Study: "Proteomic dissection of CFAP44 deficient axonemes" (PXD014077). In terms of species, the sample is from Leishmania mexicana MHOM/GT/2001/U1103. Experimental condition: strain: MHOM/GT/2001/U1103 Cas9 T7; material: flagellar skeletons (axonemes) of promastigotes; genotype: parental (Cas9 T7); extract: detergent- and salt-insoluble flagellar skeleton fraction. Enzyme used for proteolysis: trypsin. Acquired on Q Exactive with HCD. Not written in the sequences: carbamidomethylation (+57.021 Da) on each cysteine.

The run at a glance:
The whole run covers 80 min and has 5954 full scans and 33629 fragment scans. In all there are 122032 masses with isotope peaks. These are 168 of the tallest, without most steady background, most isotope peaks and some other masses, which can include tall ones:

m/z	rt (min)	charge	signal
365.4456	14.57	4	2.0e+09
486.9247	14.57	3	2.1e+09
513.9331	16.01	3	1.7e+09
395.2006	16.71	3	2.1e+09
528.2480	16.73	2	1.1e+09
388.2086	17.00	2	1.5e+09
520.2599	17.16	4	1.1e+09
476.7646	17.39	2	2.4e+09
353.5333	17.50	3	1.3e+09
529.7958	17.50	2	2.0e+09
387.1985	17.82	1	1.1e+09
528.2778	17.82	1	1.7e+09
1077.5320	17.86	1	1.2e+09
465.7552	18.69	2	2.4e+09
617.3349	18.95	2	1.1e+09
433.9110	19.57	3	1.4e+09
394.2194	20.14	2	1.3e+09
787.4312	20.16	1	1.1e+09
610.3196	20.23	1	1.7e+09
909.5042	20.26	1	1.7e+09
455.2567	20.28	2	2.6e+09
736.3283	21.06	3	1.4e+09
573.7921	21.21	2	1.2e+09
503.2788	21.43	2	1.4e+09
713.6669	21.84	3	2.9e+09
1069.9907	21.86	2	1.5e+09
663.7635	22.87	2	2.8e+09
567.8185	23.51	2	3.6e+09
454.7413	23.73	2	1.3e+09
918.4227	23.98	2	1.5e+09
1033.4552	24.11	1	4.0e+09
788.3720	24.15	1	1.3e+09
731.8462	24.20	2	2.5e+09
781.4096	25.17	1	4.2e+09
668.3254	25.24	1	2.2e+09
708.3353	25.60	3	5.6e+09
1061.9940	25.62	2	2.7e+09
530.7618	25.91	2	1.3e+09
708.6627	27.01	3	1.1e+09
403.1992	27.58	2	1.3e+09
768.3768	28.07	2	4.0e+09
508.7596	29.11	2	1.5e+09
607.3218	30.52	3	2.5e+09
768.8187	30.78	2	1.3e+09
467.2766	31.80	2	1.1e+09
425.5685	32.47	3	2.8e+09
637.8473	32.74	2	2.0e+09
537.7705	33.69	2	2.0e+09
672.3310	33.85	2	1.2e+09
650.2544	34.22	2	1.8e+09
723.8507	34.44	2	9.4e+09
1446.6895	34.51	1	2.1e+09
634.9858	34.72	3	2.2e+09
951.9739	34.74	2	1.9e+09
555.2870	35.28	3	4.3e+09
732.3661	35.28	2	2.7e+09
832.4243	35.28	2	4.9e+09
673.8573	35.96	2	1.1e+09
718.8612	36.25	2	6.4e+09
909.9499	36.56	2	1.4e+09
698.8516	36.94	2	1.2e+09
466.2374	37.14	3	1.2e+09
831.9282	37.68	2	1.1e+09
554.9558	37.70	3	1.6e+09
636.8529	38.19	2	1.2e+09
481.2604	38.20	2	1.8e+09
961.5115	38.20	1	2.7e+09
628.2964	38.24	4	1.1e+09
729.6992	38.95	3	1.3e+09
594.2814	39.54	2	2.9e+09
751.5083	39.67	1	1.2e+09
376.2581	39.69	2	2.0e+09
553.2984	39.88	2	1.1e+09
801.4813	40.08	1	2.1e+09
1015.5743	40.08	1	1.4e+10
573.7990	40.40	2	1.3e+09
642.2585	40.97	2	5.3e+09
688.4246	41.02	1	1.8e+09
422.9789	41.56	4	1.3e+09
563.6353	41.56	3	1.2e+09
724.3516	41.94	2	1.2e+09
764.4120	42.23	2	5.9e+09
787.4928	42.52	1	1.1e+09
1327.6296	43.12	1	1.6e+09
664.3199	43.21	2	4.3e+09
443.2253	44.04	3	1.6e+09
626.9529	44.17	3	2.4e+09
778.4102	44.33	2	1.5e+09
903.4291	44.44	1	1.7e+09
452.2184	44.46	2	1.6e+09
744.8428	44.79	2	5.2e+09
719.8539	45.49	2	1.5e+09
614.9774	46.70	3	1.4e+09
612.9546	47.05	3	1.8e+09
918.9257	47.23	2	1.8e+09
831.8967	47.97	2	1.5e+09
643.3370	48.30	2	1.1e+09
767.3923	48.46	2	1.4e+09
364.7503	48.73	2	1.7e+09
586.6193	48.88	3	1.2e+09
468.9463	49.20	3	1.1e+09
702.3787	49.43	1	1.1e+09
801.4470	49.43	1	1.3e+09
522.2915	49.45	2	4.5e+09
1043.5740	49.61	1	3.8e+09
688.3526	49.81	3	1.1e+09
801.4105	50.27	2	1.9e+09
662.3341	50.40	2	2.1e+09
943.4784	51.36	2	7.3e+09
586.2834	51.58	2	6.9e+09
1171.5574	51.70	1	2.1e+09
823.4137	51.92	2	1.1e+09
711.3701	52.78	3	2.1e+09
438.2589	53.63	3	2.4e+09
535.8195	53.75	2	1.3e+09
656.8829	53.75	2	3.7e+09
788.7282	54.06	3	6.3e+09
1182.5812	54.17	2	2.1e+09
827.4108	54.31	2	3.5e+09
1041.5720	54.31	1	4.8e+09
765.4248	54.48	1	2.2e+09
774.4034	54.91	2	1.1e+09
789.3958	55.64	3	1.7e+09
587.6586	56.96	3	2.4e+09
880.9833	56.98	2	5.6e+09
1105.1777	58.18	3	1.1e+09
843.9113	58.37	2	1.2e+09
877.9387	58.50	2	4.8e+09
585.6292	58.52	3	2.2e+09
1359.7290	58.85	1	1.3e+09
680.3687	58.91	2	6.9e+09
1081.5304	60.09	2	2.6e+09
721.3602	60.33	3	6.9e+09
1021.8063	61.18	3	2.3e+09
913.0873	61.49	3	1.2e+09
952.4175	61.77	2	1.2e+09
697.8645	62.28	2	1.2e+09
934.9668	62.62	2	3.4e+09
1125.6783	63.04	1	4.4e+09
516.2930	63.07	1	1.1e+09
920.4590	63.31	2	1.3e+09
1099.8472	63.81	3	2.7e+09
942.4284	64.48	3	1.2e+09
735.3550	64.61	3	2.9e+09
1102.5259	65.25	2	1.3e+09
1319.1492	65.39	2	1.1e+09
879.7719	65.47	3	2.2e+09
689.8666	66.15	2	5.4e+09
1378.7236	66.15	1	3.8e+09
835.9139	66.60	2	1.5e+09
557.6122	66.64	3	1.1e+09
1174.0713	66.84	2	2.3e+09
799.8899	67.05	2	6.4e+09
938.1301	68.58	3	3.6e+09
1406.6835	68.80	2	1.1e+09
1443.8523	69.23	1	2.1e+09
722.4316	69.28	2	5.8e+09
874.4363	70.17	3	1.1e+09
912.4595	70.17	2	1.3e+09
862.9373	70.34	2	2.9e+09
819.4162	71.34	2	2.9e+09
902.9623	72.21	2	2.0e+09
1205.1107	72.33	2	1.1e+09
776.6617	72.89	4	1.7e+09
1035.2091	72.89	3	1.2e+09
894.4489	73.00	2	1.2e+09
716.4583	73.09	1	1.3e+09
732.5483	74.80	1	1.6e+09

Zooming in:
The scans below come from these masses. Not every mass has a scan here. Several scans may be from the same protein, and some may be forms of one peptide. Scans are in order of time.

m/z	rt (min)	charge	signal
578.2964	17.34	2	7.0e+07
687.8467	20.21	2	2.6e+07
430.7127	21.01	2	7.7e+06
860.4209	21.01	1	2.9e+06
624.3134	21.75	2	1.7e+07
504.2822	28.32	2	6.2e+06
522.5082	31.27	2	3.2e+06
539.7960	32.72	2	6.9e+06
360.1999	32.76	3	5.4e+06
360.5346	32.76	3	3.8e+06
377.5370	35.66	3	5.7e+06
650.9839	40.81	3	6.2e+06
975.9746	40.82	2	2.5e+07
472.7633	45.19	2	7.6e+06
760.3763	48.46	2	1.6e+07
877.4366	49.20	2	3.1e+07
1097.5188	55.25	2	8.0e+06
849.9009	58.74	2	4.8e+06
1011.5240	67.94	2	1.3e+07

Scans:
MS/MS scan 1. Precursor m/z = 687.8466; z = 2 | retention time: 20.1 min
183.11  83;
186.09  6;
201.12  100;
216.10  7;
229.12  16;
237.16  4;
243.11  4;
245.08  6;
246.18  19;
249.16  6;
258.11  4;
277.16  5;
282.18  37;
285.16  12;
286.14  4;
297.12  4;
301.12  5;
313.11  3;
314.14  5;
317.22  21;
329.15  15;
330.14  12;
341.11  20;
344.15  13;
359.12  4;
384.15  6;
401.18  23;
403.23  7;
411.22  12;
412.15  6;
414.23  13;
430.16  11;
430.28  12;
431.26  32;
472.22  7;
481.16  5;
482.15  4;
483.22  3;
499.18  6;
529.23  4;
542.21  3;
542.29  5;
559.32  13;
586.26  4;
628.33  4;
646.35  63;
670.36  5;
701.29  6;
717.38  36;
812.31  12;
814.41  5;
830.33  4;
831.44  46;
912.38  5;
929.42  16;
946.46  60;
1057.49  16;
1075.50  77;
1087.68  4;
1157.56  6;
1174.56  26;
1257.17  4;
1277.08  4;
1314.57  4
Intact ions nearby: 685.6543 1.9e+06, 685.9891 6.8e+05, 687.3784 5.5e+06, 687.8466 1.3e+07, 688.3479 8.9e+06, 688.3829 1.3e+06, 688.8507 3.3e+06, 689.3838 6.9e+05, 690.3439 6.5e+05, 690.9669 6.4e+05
Interpretation: VTVEDNASQNAVK [near certain, 99%]
Fragment ions: 183.11 (b2-H2O), 186.09 (int(NA)), 201.12 (b2), 216.10 (int(SQ)), 229.12 (int(VE)), 243.11 (int(QN)), 245.08 (int(ED)), 246.18 (y2), 282.18 (b3-H2O), 285.16 (int(NAV)), 301.12 (int(DNA)), 314.14 (int(QNA)), 317.22 (y3), 330.14 (int(SQN)), 341.11 (int(EDN-H2O)), 344.15 (int(VED)), 359.12 (int(EDN)), 401.18 (int(NASQ)), 411.22 (b4-H2O), 414.23 (y4-NH3), 430.16 (int(EDNA)), 431.26 (y4), 542.29 (y5-NH3), 559.32 (y5), 646.35 (y6), 717.38 (y7), 814.41 (y8-NH3), 831.44 (y8), 946.46 (y9), 1057.49 (y10-H2O), 1075.50 (y10), 1174.56 (y11)

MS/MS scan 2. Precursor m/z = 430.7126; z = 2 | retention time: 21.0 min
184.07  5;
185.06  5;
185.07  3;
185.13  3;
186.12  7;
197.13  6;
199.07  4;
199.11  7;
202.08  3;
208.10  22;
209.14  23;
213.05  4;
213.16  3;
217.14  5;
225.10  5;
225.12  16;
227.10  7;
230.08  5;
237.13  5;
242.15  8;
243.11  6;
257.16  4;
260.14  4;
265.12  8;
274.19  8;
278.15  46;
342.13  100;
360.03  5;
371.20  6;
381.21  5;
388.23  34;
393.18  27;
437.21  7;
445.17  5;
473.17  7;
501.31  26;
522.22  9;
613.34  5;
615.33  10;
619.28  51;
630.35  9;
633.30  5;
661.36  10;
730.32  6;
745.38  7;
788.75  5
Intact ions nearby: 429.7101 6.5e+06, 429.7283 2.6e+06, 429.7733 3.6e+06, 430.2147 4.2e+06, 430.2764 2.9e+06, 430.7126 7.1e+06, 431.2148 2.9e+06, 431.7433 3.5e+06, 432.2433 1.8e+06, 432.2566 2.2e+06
Interpretation: LQPEDMK [near certain, 98%]
Fragment ions: 225.12 (b2-NH3), 242.15 (b2), 260.14 (y2-H2O), 278.15 (y2), 342.13 (int(PED)), 393.18 (y3), 473.17 (int(PEDM)), 522.22 (y4), 619.28 (y5)

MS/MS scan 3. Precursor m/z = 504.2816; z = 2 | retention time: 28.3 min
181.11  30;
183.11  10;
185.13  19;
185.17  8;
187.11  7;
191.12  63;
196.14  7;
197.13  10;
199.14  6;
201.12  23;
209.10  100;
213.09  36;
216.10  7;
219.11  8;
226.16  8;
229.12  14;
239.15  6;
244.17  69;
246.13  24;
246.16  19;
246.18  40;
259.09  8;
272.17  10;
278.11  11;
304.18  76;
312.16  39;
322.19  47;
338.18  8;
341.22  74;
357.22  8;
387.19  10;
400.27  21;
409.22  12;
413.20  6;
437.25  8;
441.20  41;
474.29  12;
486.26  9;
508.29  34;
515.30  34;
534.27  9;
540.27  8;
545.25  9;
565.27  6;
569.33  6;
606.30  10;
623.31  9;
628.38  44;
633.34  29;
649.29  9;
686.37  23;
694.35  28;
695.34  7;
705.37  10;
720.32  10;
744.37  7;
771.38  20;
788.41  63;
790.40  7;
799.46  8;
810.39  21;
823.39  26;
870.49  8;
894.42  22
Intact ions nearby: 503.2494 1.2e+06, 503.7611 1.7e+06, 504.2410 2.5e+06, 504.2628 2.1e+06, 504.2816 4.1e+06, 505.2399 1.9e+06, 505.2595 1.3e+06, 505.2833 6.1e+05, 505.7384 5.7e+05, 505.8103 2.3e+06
Interpretation: HALPDVEVK [near certain, 99%]
Fragment ions: 181.11 (a2), 209.10 (b2), 246.18 (y2), 304.18 (b3-H2O), 312.16 (int(PDV)), 322.19 (b3), 357.22 (y3-H2O), 441.20 (int(PDVE)), 474.29 (y4), 534.27 (b5), 540.27 (int(PDVEV)), 633.34 (b6), 686.37 (y6), 744.37 (b7-H2O), 799.46 (y7), 870.49 (y8)
Another precursor seems to contribute: AFCLDRPK/2 at m/z 503.76, with 219.11 (b2), 244.17 (y2), 400.27 (y3), 515.30 (y4), 628.38 (y5), 788.41 (y6)

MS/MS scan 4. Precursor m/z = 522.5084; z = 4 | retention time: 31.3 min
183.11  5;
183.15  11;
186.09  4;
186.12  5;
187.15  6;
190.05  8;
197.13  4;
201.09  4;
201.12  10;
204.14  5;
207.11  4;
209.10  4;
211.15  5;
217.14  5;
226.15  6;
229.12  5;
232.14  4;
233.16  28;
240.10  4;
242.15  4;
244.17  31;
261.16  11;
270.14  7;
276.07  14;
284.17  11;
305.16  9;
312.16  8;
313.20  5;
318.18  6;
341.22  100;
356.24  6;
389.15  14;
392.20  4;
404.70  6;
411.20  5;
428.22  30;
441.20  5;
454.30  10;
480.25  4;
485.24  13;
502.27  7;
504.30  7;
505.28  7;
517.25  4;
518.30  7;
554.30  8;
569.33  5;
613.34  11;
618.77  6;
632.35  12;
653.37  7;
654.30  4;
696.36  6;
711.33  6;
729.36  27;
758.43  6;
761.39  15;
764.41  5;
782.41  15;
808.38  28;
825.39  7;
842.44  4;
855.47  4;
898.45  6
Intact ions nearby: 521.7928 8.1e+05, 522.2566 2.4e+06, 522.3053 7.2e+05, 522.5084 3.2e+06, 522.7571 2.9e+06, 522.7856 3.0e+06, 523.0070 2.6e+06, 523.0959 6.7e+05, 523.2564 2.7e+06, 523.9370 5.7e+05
Interpretation: RGVDGKPLDDAHEFQM[+15.9949]VR selected as M+1 [likely, 70%]; else another sequence or form [long shot, 30%]
Fragment ions: 313.20 (b3), 411.20 (b4-NH3), 428.22 (b4), 485.24 (b5), 517.25 (y8++), 613.34 (b6), 632.35 (y5-CH4SO), 696.36 (y5), 761.39 (y6-CH4SO), 808.38 (y6-NH3), 825.39 (y6), 898.45 (y7-CH4SO)

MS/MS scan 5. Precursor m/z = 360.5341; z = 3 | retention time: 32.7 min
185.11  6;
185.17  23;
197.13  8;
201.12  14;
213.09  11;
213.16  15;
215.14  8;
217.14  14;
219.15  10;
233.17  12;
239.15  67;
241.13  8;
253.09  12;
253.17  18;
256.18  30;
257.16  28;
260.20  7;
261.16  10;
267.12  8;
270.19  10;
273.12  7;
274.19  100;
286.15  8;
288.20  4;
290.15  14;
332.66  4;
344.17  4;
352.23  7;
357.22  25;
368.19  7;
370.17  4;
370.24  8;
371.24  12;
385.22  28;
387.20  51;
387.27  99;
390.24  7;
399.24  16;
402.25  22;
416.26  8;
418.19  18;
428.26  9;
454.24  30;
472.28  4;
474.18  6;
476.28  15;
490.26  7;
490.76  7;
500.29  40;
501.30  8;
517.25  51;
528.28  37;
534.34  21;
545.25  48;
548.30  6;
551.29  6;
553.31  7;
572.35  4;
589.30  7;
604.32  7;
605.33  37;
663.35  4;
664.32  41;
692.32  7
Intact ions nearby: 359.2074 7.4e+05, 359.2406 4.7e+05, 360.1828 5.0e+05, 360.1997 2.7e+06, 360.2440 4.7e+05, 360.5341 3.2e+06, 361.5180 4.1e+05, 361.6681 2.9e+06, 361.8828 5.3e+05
Interpretation: VRECFLVR selected as M+1 [near certain, 99%]
Fragment ions: 185.17 (int(LV-CO)), 213.16 (int(LV)), 233.17 (int(FL-CO)), 239.15 (b2-NH3), 256.18 (b2), 257.16 (y2-NH3), 261.16 (int(FL)), 274.19 (y2), 286.15 (int(RE)), 357.22 (a3), 368.19 (b3-NH3), 370.24 (y3-NH3), 385.22 (b3), 387.27 (y3), 490.26 (y7++), 490.76 (y7++ isotope), 517.25 (a4), 534.34 (y4), 545.25 (b4), 664.32 (a5), 692.32 (b5)

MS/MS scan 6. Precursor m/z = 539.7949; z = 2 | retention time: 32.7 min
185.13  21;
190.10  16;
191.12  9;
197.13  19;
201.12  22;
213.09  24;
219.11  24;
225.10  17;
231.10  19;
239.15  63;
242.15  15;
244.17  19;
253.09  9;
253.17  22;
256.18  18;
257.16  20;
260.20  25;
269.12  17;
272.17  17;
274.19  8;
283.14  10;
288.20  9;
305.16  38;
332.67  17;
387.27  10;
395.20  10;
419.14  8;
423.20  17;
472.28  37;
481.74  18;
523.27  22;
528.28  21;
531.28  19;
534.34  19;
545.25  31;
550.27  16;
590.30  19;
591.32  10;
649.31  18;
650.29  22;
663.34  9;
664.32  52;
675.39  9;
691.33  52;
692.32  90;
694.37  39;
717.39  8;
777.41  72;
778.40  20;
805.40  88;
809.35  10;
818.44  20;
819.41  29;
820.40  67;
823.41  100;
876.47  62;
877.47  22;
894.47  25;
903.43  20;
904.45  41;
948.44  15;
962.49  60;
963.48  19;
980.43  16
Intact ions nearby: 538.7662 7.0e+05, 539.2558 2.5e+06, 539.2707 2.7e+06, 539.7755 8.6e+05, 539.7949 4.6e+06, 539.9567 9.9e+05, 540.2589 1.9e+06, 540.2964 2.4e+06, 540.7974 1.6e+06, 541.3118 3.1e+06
Interpretation: VRECFLVR [near certain, 99%]
Fragment ions: 239.15 (b2-NH3), 256.18 (b2), 257.16 (y2-NH3), 274.19 (y2), 387.27 (y3), 481.74 (y7-NH3++), 531.28 (precursor-NH3++), 534.34 (y4), 545.25 (b4), 664.32 (a5), 692.32 (b5), 694.37 (y5), 777.41 (a6), 805.40 (b6), 823.41 (y6), 962.49 (y7-NH3)

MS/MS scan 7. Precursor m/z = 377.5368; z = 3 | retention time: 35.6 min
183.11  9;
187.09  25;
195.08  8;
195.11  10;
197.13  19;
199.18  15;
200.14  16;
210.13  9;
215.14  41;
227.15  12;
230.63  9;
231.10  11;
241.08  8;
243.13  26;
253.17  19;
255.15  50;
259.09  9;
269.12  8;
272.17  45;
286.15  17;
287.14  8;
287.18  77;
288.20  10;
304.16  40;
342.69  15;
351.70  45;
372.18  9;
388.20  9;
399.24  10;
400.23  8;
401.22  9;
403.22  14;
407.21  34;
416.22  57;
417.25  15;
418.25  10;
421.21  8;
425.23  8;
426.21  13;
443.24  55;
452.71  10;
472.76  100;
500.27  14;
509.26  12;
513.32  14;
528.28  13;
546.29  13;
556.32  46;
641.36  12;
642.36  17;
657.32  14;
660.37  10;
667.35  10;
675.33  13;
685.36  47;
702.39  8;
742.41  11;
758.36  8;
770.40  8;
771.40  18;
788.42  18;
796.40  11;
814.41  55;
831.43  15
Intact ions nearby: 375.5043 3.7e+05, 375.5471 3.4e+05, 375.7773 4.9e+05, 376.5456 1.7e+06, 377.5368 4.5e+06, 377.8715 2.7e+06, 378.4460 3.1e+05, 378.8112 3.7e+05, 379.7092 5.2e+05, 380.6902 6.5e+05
Interpretation: WIEELRER [near certain, 99%]
Fragment ions: 215.14 (int(IE-CO)), 230.63 (y3++), 231.10 (int(EE-CO)), 241.08 (int(EE-H2O)), 243.13 (int(IE)), 259.09 (int(EE)), 272.17 (a2), 286.15 (y2-H2O), 287.14 (y2-NH3), 287.18 (y4++), 304.16 (y2), 342.69 (y5-H2O++), 351.70 (y5++), 372.18 (int(IEE)), 401.22 (a3), 407.21 (y6-H2O++), 416.22 (y6++), 443.24 (y3-NH3), 472.76 (y7++), 528.28 (int(EELR)), 556.32 (y4-NH3), 685.36 (y5-NH3), 702.39 (y5), 814.41 (y6-NH3), 831.43 (y6)

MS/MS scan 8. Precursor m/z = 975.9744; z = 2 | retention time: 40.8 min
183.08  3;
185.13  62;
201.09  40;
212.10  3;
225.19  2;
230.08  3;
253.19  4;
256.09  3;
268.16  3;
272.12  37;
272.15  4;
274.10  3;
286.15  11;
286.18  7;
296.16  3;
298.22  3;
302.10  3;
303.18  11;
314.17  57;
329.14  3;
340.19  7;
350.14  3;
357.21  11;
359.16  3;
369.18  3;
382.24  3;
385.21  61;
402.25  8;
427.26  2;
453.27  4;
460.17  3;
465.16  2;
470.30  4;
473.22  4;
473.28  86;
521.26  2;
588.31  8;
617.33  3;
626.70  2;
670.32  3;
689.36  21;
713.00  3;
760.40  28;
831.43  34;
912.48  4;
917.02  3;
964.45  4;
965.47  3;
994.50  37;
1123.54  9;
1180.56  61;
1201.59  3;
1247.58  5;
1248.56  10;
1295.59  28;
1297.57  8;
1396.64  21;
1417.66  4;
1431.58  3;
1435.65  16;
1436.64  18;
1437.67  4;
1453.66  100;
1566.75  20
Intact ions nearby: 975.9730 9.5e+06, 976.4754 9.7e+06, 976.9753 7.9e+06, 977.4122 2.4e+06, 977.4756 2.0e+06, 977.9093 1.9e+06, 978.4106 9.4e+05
Interpretation: LAEAIGTDGEYAATDAVQR [near certain, 99%]
Fragment ions: 183.08 (int(AE-H2O)), 185.13 (b2), 201.09 (int(AE)), 256.09 (int(GTD-H2O)), 272.12 (int(AEA)), 274.10 (int(GTD)), 286.15 (y2-NH3), 286.18 (a3), 296.16 (b3-H2O), 302.10 (int(DGE)), 303.18 (y2), 314.17 (b3), 350.14 (int(GEY)), 357.21 (a4), 385.21 (b4), 402.25 (y3), 465.16 (int(DGEY)), 473.28 (y4), 588.31 (y5), 689.36 (y6), 760.40 (y7), 831.43 (y8), 994.50 (y9), 1123.54 (y10), 1180.56 (y11), 1295.59 (y12), 1396.64 (y13), 1435.65 (y14-H2O), 1436.64 (y14-NH3), 1453.66 (y14), 1566.75 (y15)

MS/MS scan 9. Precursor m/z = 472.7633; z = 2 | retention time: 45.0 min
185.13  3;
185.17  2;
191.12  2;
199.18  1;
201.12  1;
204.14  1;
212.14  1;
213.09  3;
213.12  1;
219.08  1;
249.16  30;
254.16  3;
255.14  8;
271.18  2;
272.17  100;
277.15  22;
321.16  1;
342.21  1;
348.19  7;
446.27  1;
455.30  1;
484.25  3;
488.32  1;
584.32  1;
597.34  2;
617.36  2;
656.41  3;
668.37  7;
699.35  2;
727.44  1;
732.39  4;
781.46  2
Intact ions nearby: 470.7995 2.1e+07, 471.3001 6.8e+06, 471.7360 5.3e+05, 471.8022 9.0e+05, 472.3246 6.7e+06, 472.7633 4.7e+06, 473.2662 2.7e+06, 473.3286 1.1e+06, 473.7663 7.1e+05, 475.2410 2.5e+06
Interpretation: YLALPDPR [near certain, 99%]
Fragment ions: 185.13 (int(LA)), 213.09 (int(PD)), 249.16 (a2), 254.16 (y2-H2O), 255.14 (y2-NH3), 272.17 (y2), 277.15 (b2), 348.19 (b3), 484.25 (y4), 597.34 (y5), 668.37 (y6), 781.46 (y7)

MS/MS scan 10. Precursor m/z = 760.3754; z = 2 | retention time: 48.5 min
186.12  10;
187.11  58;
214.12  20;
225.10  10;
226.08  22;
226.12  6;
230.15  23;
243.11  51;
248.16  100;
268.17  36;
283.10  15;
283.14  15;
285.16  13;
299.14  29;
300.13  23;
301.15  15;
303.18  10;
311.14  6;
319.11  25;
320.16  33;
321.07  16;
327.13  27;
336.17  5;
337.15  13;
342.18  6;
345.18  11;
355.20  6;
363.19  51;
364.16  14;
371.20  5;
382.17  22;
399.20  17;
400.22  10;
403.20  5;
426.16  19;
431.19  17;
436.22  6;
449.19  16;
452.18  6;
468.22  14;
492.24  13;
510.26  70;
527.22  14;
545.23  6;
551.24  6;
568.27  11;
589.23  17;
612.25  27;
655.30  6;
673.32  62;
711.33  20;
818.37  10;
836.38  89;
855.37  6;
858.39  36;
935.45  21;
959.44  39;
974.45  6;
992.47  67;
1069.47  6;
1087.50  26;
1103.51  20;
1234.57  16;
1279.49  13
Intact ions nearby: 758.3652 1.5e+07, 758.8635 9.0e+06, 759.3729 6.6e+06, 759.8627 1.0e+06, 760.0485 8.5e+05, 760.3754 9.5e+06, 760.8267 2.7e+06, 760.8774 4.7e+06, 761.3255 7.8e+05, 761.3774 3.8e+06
Interpretation: VSVNQGVYYFDTK [near certain, 99%]
Fragment ions: 186.12 (int(VN-CO)), 187.11 (b2), 214.12 (int(VN)), 230.15 (y2-H2O), 243.11 (int(NQ)), 248.16 (y2), 268.17 (b3-H2O), 283.14 (int(YF-CO)), 285.16 (int(QGV)), 299.14 (int(YY-CO)), 300.13 (int(NQG)), 301.15 (int(SVN)), 311.14 (int(YF)), 320.16 (int(GVY)), 327.13 (int(YY)), 342.18 (int(VNQ)), 345.18 (y3-H2O), 363.19 (y3), 399.20 (int(VNQG)), 400.22 (b4), 492.24 (y4-H2O), 510.26 (y4), 527.22 (int(YFDT)), 568.27 (b6-NH3), 589.23 (int(YYFD)), 655.30 (y5-H2O), 673.32 (y5), 818.37 (y6-H2O), 836.38 (y6), 935.45 (y7), 992.47 (y8), 1103.51 (y9-NH3), 1234.57 (y10)

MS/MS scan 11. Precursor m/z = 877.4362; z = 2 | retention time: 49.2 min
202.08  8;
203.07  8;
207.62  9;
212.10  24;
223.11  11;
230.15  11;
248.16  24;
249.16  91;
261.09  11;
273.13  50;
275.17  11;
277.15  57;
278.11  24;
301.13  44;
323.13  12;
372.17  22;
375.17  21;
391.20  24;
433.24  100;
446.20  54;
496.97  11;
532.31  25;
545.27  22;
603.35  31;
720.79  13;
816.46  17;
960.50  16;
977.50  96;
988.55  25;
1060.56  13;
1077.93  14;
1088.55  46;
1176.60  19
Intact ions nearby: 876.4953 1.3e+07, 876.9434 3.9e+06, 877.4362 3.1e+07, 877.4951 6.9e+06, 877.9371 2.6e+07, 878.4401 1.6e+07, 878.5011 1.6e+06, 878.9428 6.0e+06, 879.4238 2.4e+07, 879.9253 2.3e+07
Interpretation: LYNWAQPNYAVGQTK selected as M+1 [very likely, 95%]
Fragment ions: 212.10 (int(PN)), 230.15 (y2-H2O), 248.16 (y2), 249.16 (a2), 273.13 (int(NW-CO)), 277.15 (b2), 278.11 (int(YN)), 301.13 (int(NW)), 372.17 (int(NWA)), 375.17 (int(PNY)), 391.20 (b3), 433.24 (y4), 446.20 (int(PNYA)), 532.31 (y5), 545.27 (int(PNYAV)), 603.35 (y6), 977.50 (y9), 1176.60 (y11)

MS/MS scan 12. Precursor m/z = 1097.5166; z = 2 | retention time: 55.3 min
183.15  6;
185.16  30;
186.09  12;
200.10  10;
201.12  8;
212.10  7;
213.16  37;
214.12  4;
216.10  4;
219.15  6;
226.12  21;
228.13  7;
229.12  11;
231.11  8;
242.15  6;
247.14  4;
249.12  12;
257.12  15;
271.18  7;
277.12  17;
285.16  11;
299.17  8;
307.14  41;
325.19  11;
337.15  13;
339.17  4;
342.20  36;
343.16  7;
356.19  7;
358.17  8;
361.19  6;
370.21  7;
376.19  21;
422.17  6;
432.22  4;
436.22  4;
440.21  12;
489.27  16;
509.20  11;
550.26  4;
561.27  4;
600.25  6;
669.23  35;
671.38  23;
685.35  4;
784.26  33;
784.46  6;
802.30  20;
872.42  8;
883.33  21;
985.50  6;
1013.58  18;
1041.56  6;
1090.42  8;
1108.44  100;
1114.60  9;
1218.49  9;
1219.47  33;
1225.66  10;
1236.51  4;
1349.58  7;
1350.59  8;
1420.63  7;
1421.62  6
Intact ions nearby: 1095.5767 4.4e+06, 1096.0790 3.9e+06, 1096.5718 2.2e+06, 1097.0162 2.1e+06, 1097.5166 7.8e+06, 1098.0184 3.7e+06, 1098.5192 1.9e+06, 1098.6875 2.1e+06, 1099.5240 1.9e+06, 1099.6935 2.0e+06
Interpretation: LVEFVNAAIQPQVDCSDCK selected as M+1 [toss-up, 50%]; else LVEFVN[+0.9840]AAIQPQVDCSDCK [toss-up, 50%]
Fragment ions for the leading candidate: 185.16 (a2), 186.09 (int(NA)), 201.12 (int(VE-CO)), 213.16 (b2), 214.12 (int(VN)), 219.15 (int(FV-CO)), 226.12 (int(QP)), 228.13 (int(QV)), 229.12 (int(VE)), 242.15 (int(IQ)), 247.14 (int(FV)), 249.12 (int(EF-CO)), 257.12 (int(NAA)), 277.12 (int(EF)), 285.16 (int(VNA)), 307.14 (y2), 325.19 (int(PQV)), 342.20 (b3), 343.16 (int(QVD)), 356.19 (int(VNAA)), 358.17 (int(VEF-H2O)), 361.19 (int(FVN)), 370.21 (int(NAAI)), 376.19 (int(VEF)), 422.17 (y3), 432.22 (int(FVNA)), 440.21 (int(PQVD)), 489.27 (b4), 509.20 (y4), 600.25 (int(PQVDC)), 669.23 (y5), 784.26 (y6), 883.33 (y7), 1090.42 (y9-H2O), 1108.44 (y9), 1218.49 (y10-H2O), 1219.47 (y10-NH3), 1236.51 (y10), 1349.58 (y11), 1350.59 (y11 isotope), 1420.63 (y12)

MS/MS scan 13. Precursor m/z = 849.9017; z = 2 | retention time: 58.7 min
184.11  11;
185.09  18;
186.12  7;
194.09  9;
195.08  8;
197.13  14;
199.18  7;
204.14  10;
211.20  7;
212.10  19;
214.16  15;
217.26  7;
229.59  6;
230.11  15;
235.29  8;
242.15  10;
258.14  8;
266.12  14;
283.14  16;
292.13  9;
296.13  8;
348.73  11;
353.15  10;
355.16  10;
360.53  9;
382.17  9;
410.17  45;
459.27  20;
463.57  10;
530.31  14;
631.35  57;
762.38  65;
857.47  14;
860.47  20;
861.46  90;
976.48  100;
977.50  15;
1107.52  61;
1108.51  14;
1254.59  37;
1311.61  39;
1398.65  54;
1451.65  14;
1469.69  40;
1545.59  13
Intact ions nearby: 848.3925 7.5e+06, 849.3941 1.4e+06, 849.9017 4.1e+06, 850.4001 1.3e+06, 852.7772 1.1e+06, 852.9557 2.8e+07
Interpretation: QTASGFMDVMTAANVR [near certain, 99%]
Fragment ions: 212.10 (b2-H2O), 230.11 (b2), 283.14 (b3-H2O), 292.13 (int(SGF)), 459.27 (y4), 530.31 (y5), 631.35 (y6), 762.38 (y7), 861.46 (y8), 976.48 (y9), 1107.52 (y10), 1254.59 (y11), 1311.61 (y12), 1398.65 (y13), 1451.65 (y14-H2O), 1469.69 (y14)

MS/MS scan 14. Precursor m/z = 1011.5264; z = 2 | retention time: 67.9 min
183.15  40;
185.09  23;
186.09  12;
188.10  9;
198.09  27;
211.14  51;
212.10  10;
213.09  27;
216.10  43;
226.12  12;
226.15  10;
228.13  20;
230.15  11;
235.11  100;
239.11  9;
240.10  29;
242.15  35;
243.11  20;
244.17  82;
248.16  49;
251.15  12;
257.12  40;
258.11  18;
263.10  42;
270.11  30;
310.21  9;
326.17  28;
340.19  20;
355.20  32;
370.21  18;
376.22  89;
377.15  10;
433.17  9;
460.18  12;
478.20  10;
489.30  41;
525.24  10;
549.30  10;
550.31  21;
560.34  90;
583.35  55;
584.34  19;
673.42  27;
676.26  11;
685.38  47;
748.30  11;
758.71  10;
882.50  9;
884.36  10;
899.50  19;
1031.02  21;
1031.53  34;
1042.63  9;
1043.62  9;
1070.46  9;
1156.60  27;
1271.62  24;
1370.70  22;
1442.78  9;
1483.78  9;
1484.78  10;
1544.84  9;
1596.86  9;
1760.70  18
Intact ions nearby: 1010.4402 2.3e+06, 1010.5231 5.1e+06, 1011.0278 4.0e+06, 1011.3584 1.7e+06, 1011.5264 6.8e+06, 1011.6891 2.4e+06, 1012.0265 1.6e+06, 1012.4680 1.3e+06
Interpretation: DFNTTDANVQQLIALGATK selected as M+2 [very likely, 85%]; else DFNTTDAN[+0.9840]VQQLIALGATK selected as M+1 [long shot, 10%]
Fragment ions for the leading candidate: 230.15 (y2-H2O), 235.11 (a2), 242.15 (int(ALG)), 248.16 (y2), 263.10 (b2), 370.21 (int(QQL)), 376.22 (y4), 377.15 (b3), 460.18 (b4-H2O), 478.20 (b4), 489.30 (y5), 560.34 (y6), 673.42 (y7), 676.26 (b6-H2O), 1042.63 (y10), 1043.62 (y10 isotope)

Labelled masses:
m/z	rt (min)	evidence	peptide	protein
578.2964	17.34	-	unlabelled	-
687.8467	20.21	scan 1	VTVEDNASQNAVK	Myosin heavy chain (E9B3G5)
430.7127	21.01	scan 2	LQPEDMK	Myosin heavy chain (E9B3G5)
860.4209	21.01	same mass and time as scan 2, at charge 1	LQPEDMK	Myosin heavy chain (E9B3G5)
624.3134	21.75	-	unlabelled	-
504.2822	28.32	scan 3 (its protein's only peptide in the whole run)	HALPDVEVK	V-SNARE coiled-coil homology domain-containing protein (E9B2Z7) (rests on one peptide)
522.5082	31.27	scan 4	RGVDGKPLDDAHEFQM[+15.9949]VR selected as M+1 (uncertain)	Myosin heavy chain (E9B3G5), if the peptide is right
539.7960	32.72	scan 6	VRECFLVR	Myosin heavy chain (E9B3G5)
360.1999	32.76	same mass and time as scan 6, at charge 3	VRECFLVR	Myosin heavy chain (E9B3G5)
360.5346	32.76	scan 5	VRECFLVR selected as M+1	Myosin heavy chain (E9B3G5)
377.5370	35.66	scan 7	WIEELRER	Myosin heavy chain (E9B3G5)
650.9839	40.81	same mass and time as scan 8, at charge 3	LAEAIGTDGEYAATDAVQR	Myosin heavy chain (E9B3G5)
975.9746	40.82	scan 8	LAEAIGTDGEYAATDAVQR	Myosin heavy chain (E9B3G5)
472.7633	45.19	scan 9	YLALPDPR	Myosin heavy chain (E9B3G5)
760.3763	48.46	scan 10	VSVNQGVYYFDTK	Myosin heavy chain (E9B3G5)
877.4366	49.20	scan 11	LYNWAQPNYAVGQTK selected as M+1	Myosin heavy chain (E9B3G5)
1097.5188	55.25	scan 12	LVEFVNAAIQPQVDCSDCK selected as M+1 (uncertain)	Myosin heavy chain (E9B3G5)
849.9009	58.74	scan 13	QTASGFMDVMTAANVR	Myosin heavy chain (E9B3G5)
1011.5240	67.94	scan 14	DFNTTDANVQQLIALGATK selected as M+2	Myosin heavy chain (E9B3G5)

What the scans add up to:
- Scans 1, 2, 5, 6, 7, 8, 9, 10, 11, 12, 13 and 14: 11 peptides of Myosin heavy chain (LMXM_31_3870, E9B3G5). These scans cover residues 5-17, 33-45, 119-126, 379-386, 420-438, 720-734, 767-774, 855-870, 891-897, 926-944 and 1007-1025 of its 1050 residues. Scan 4 may belong here too.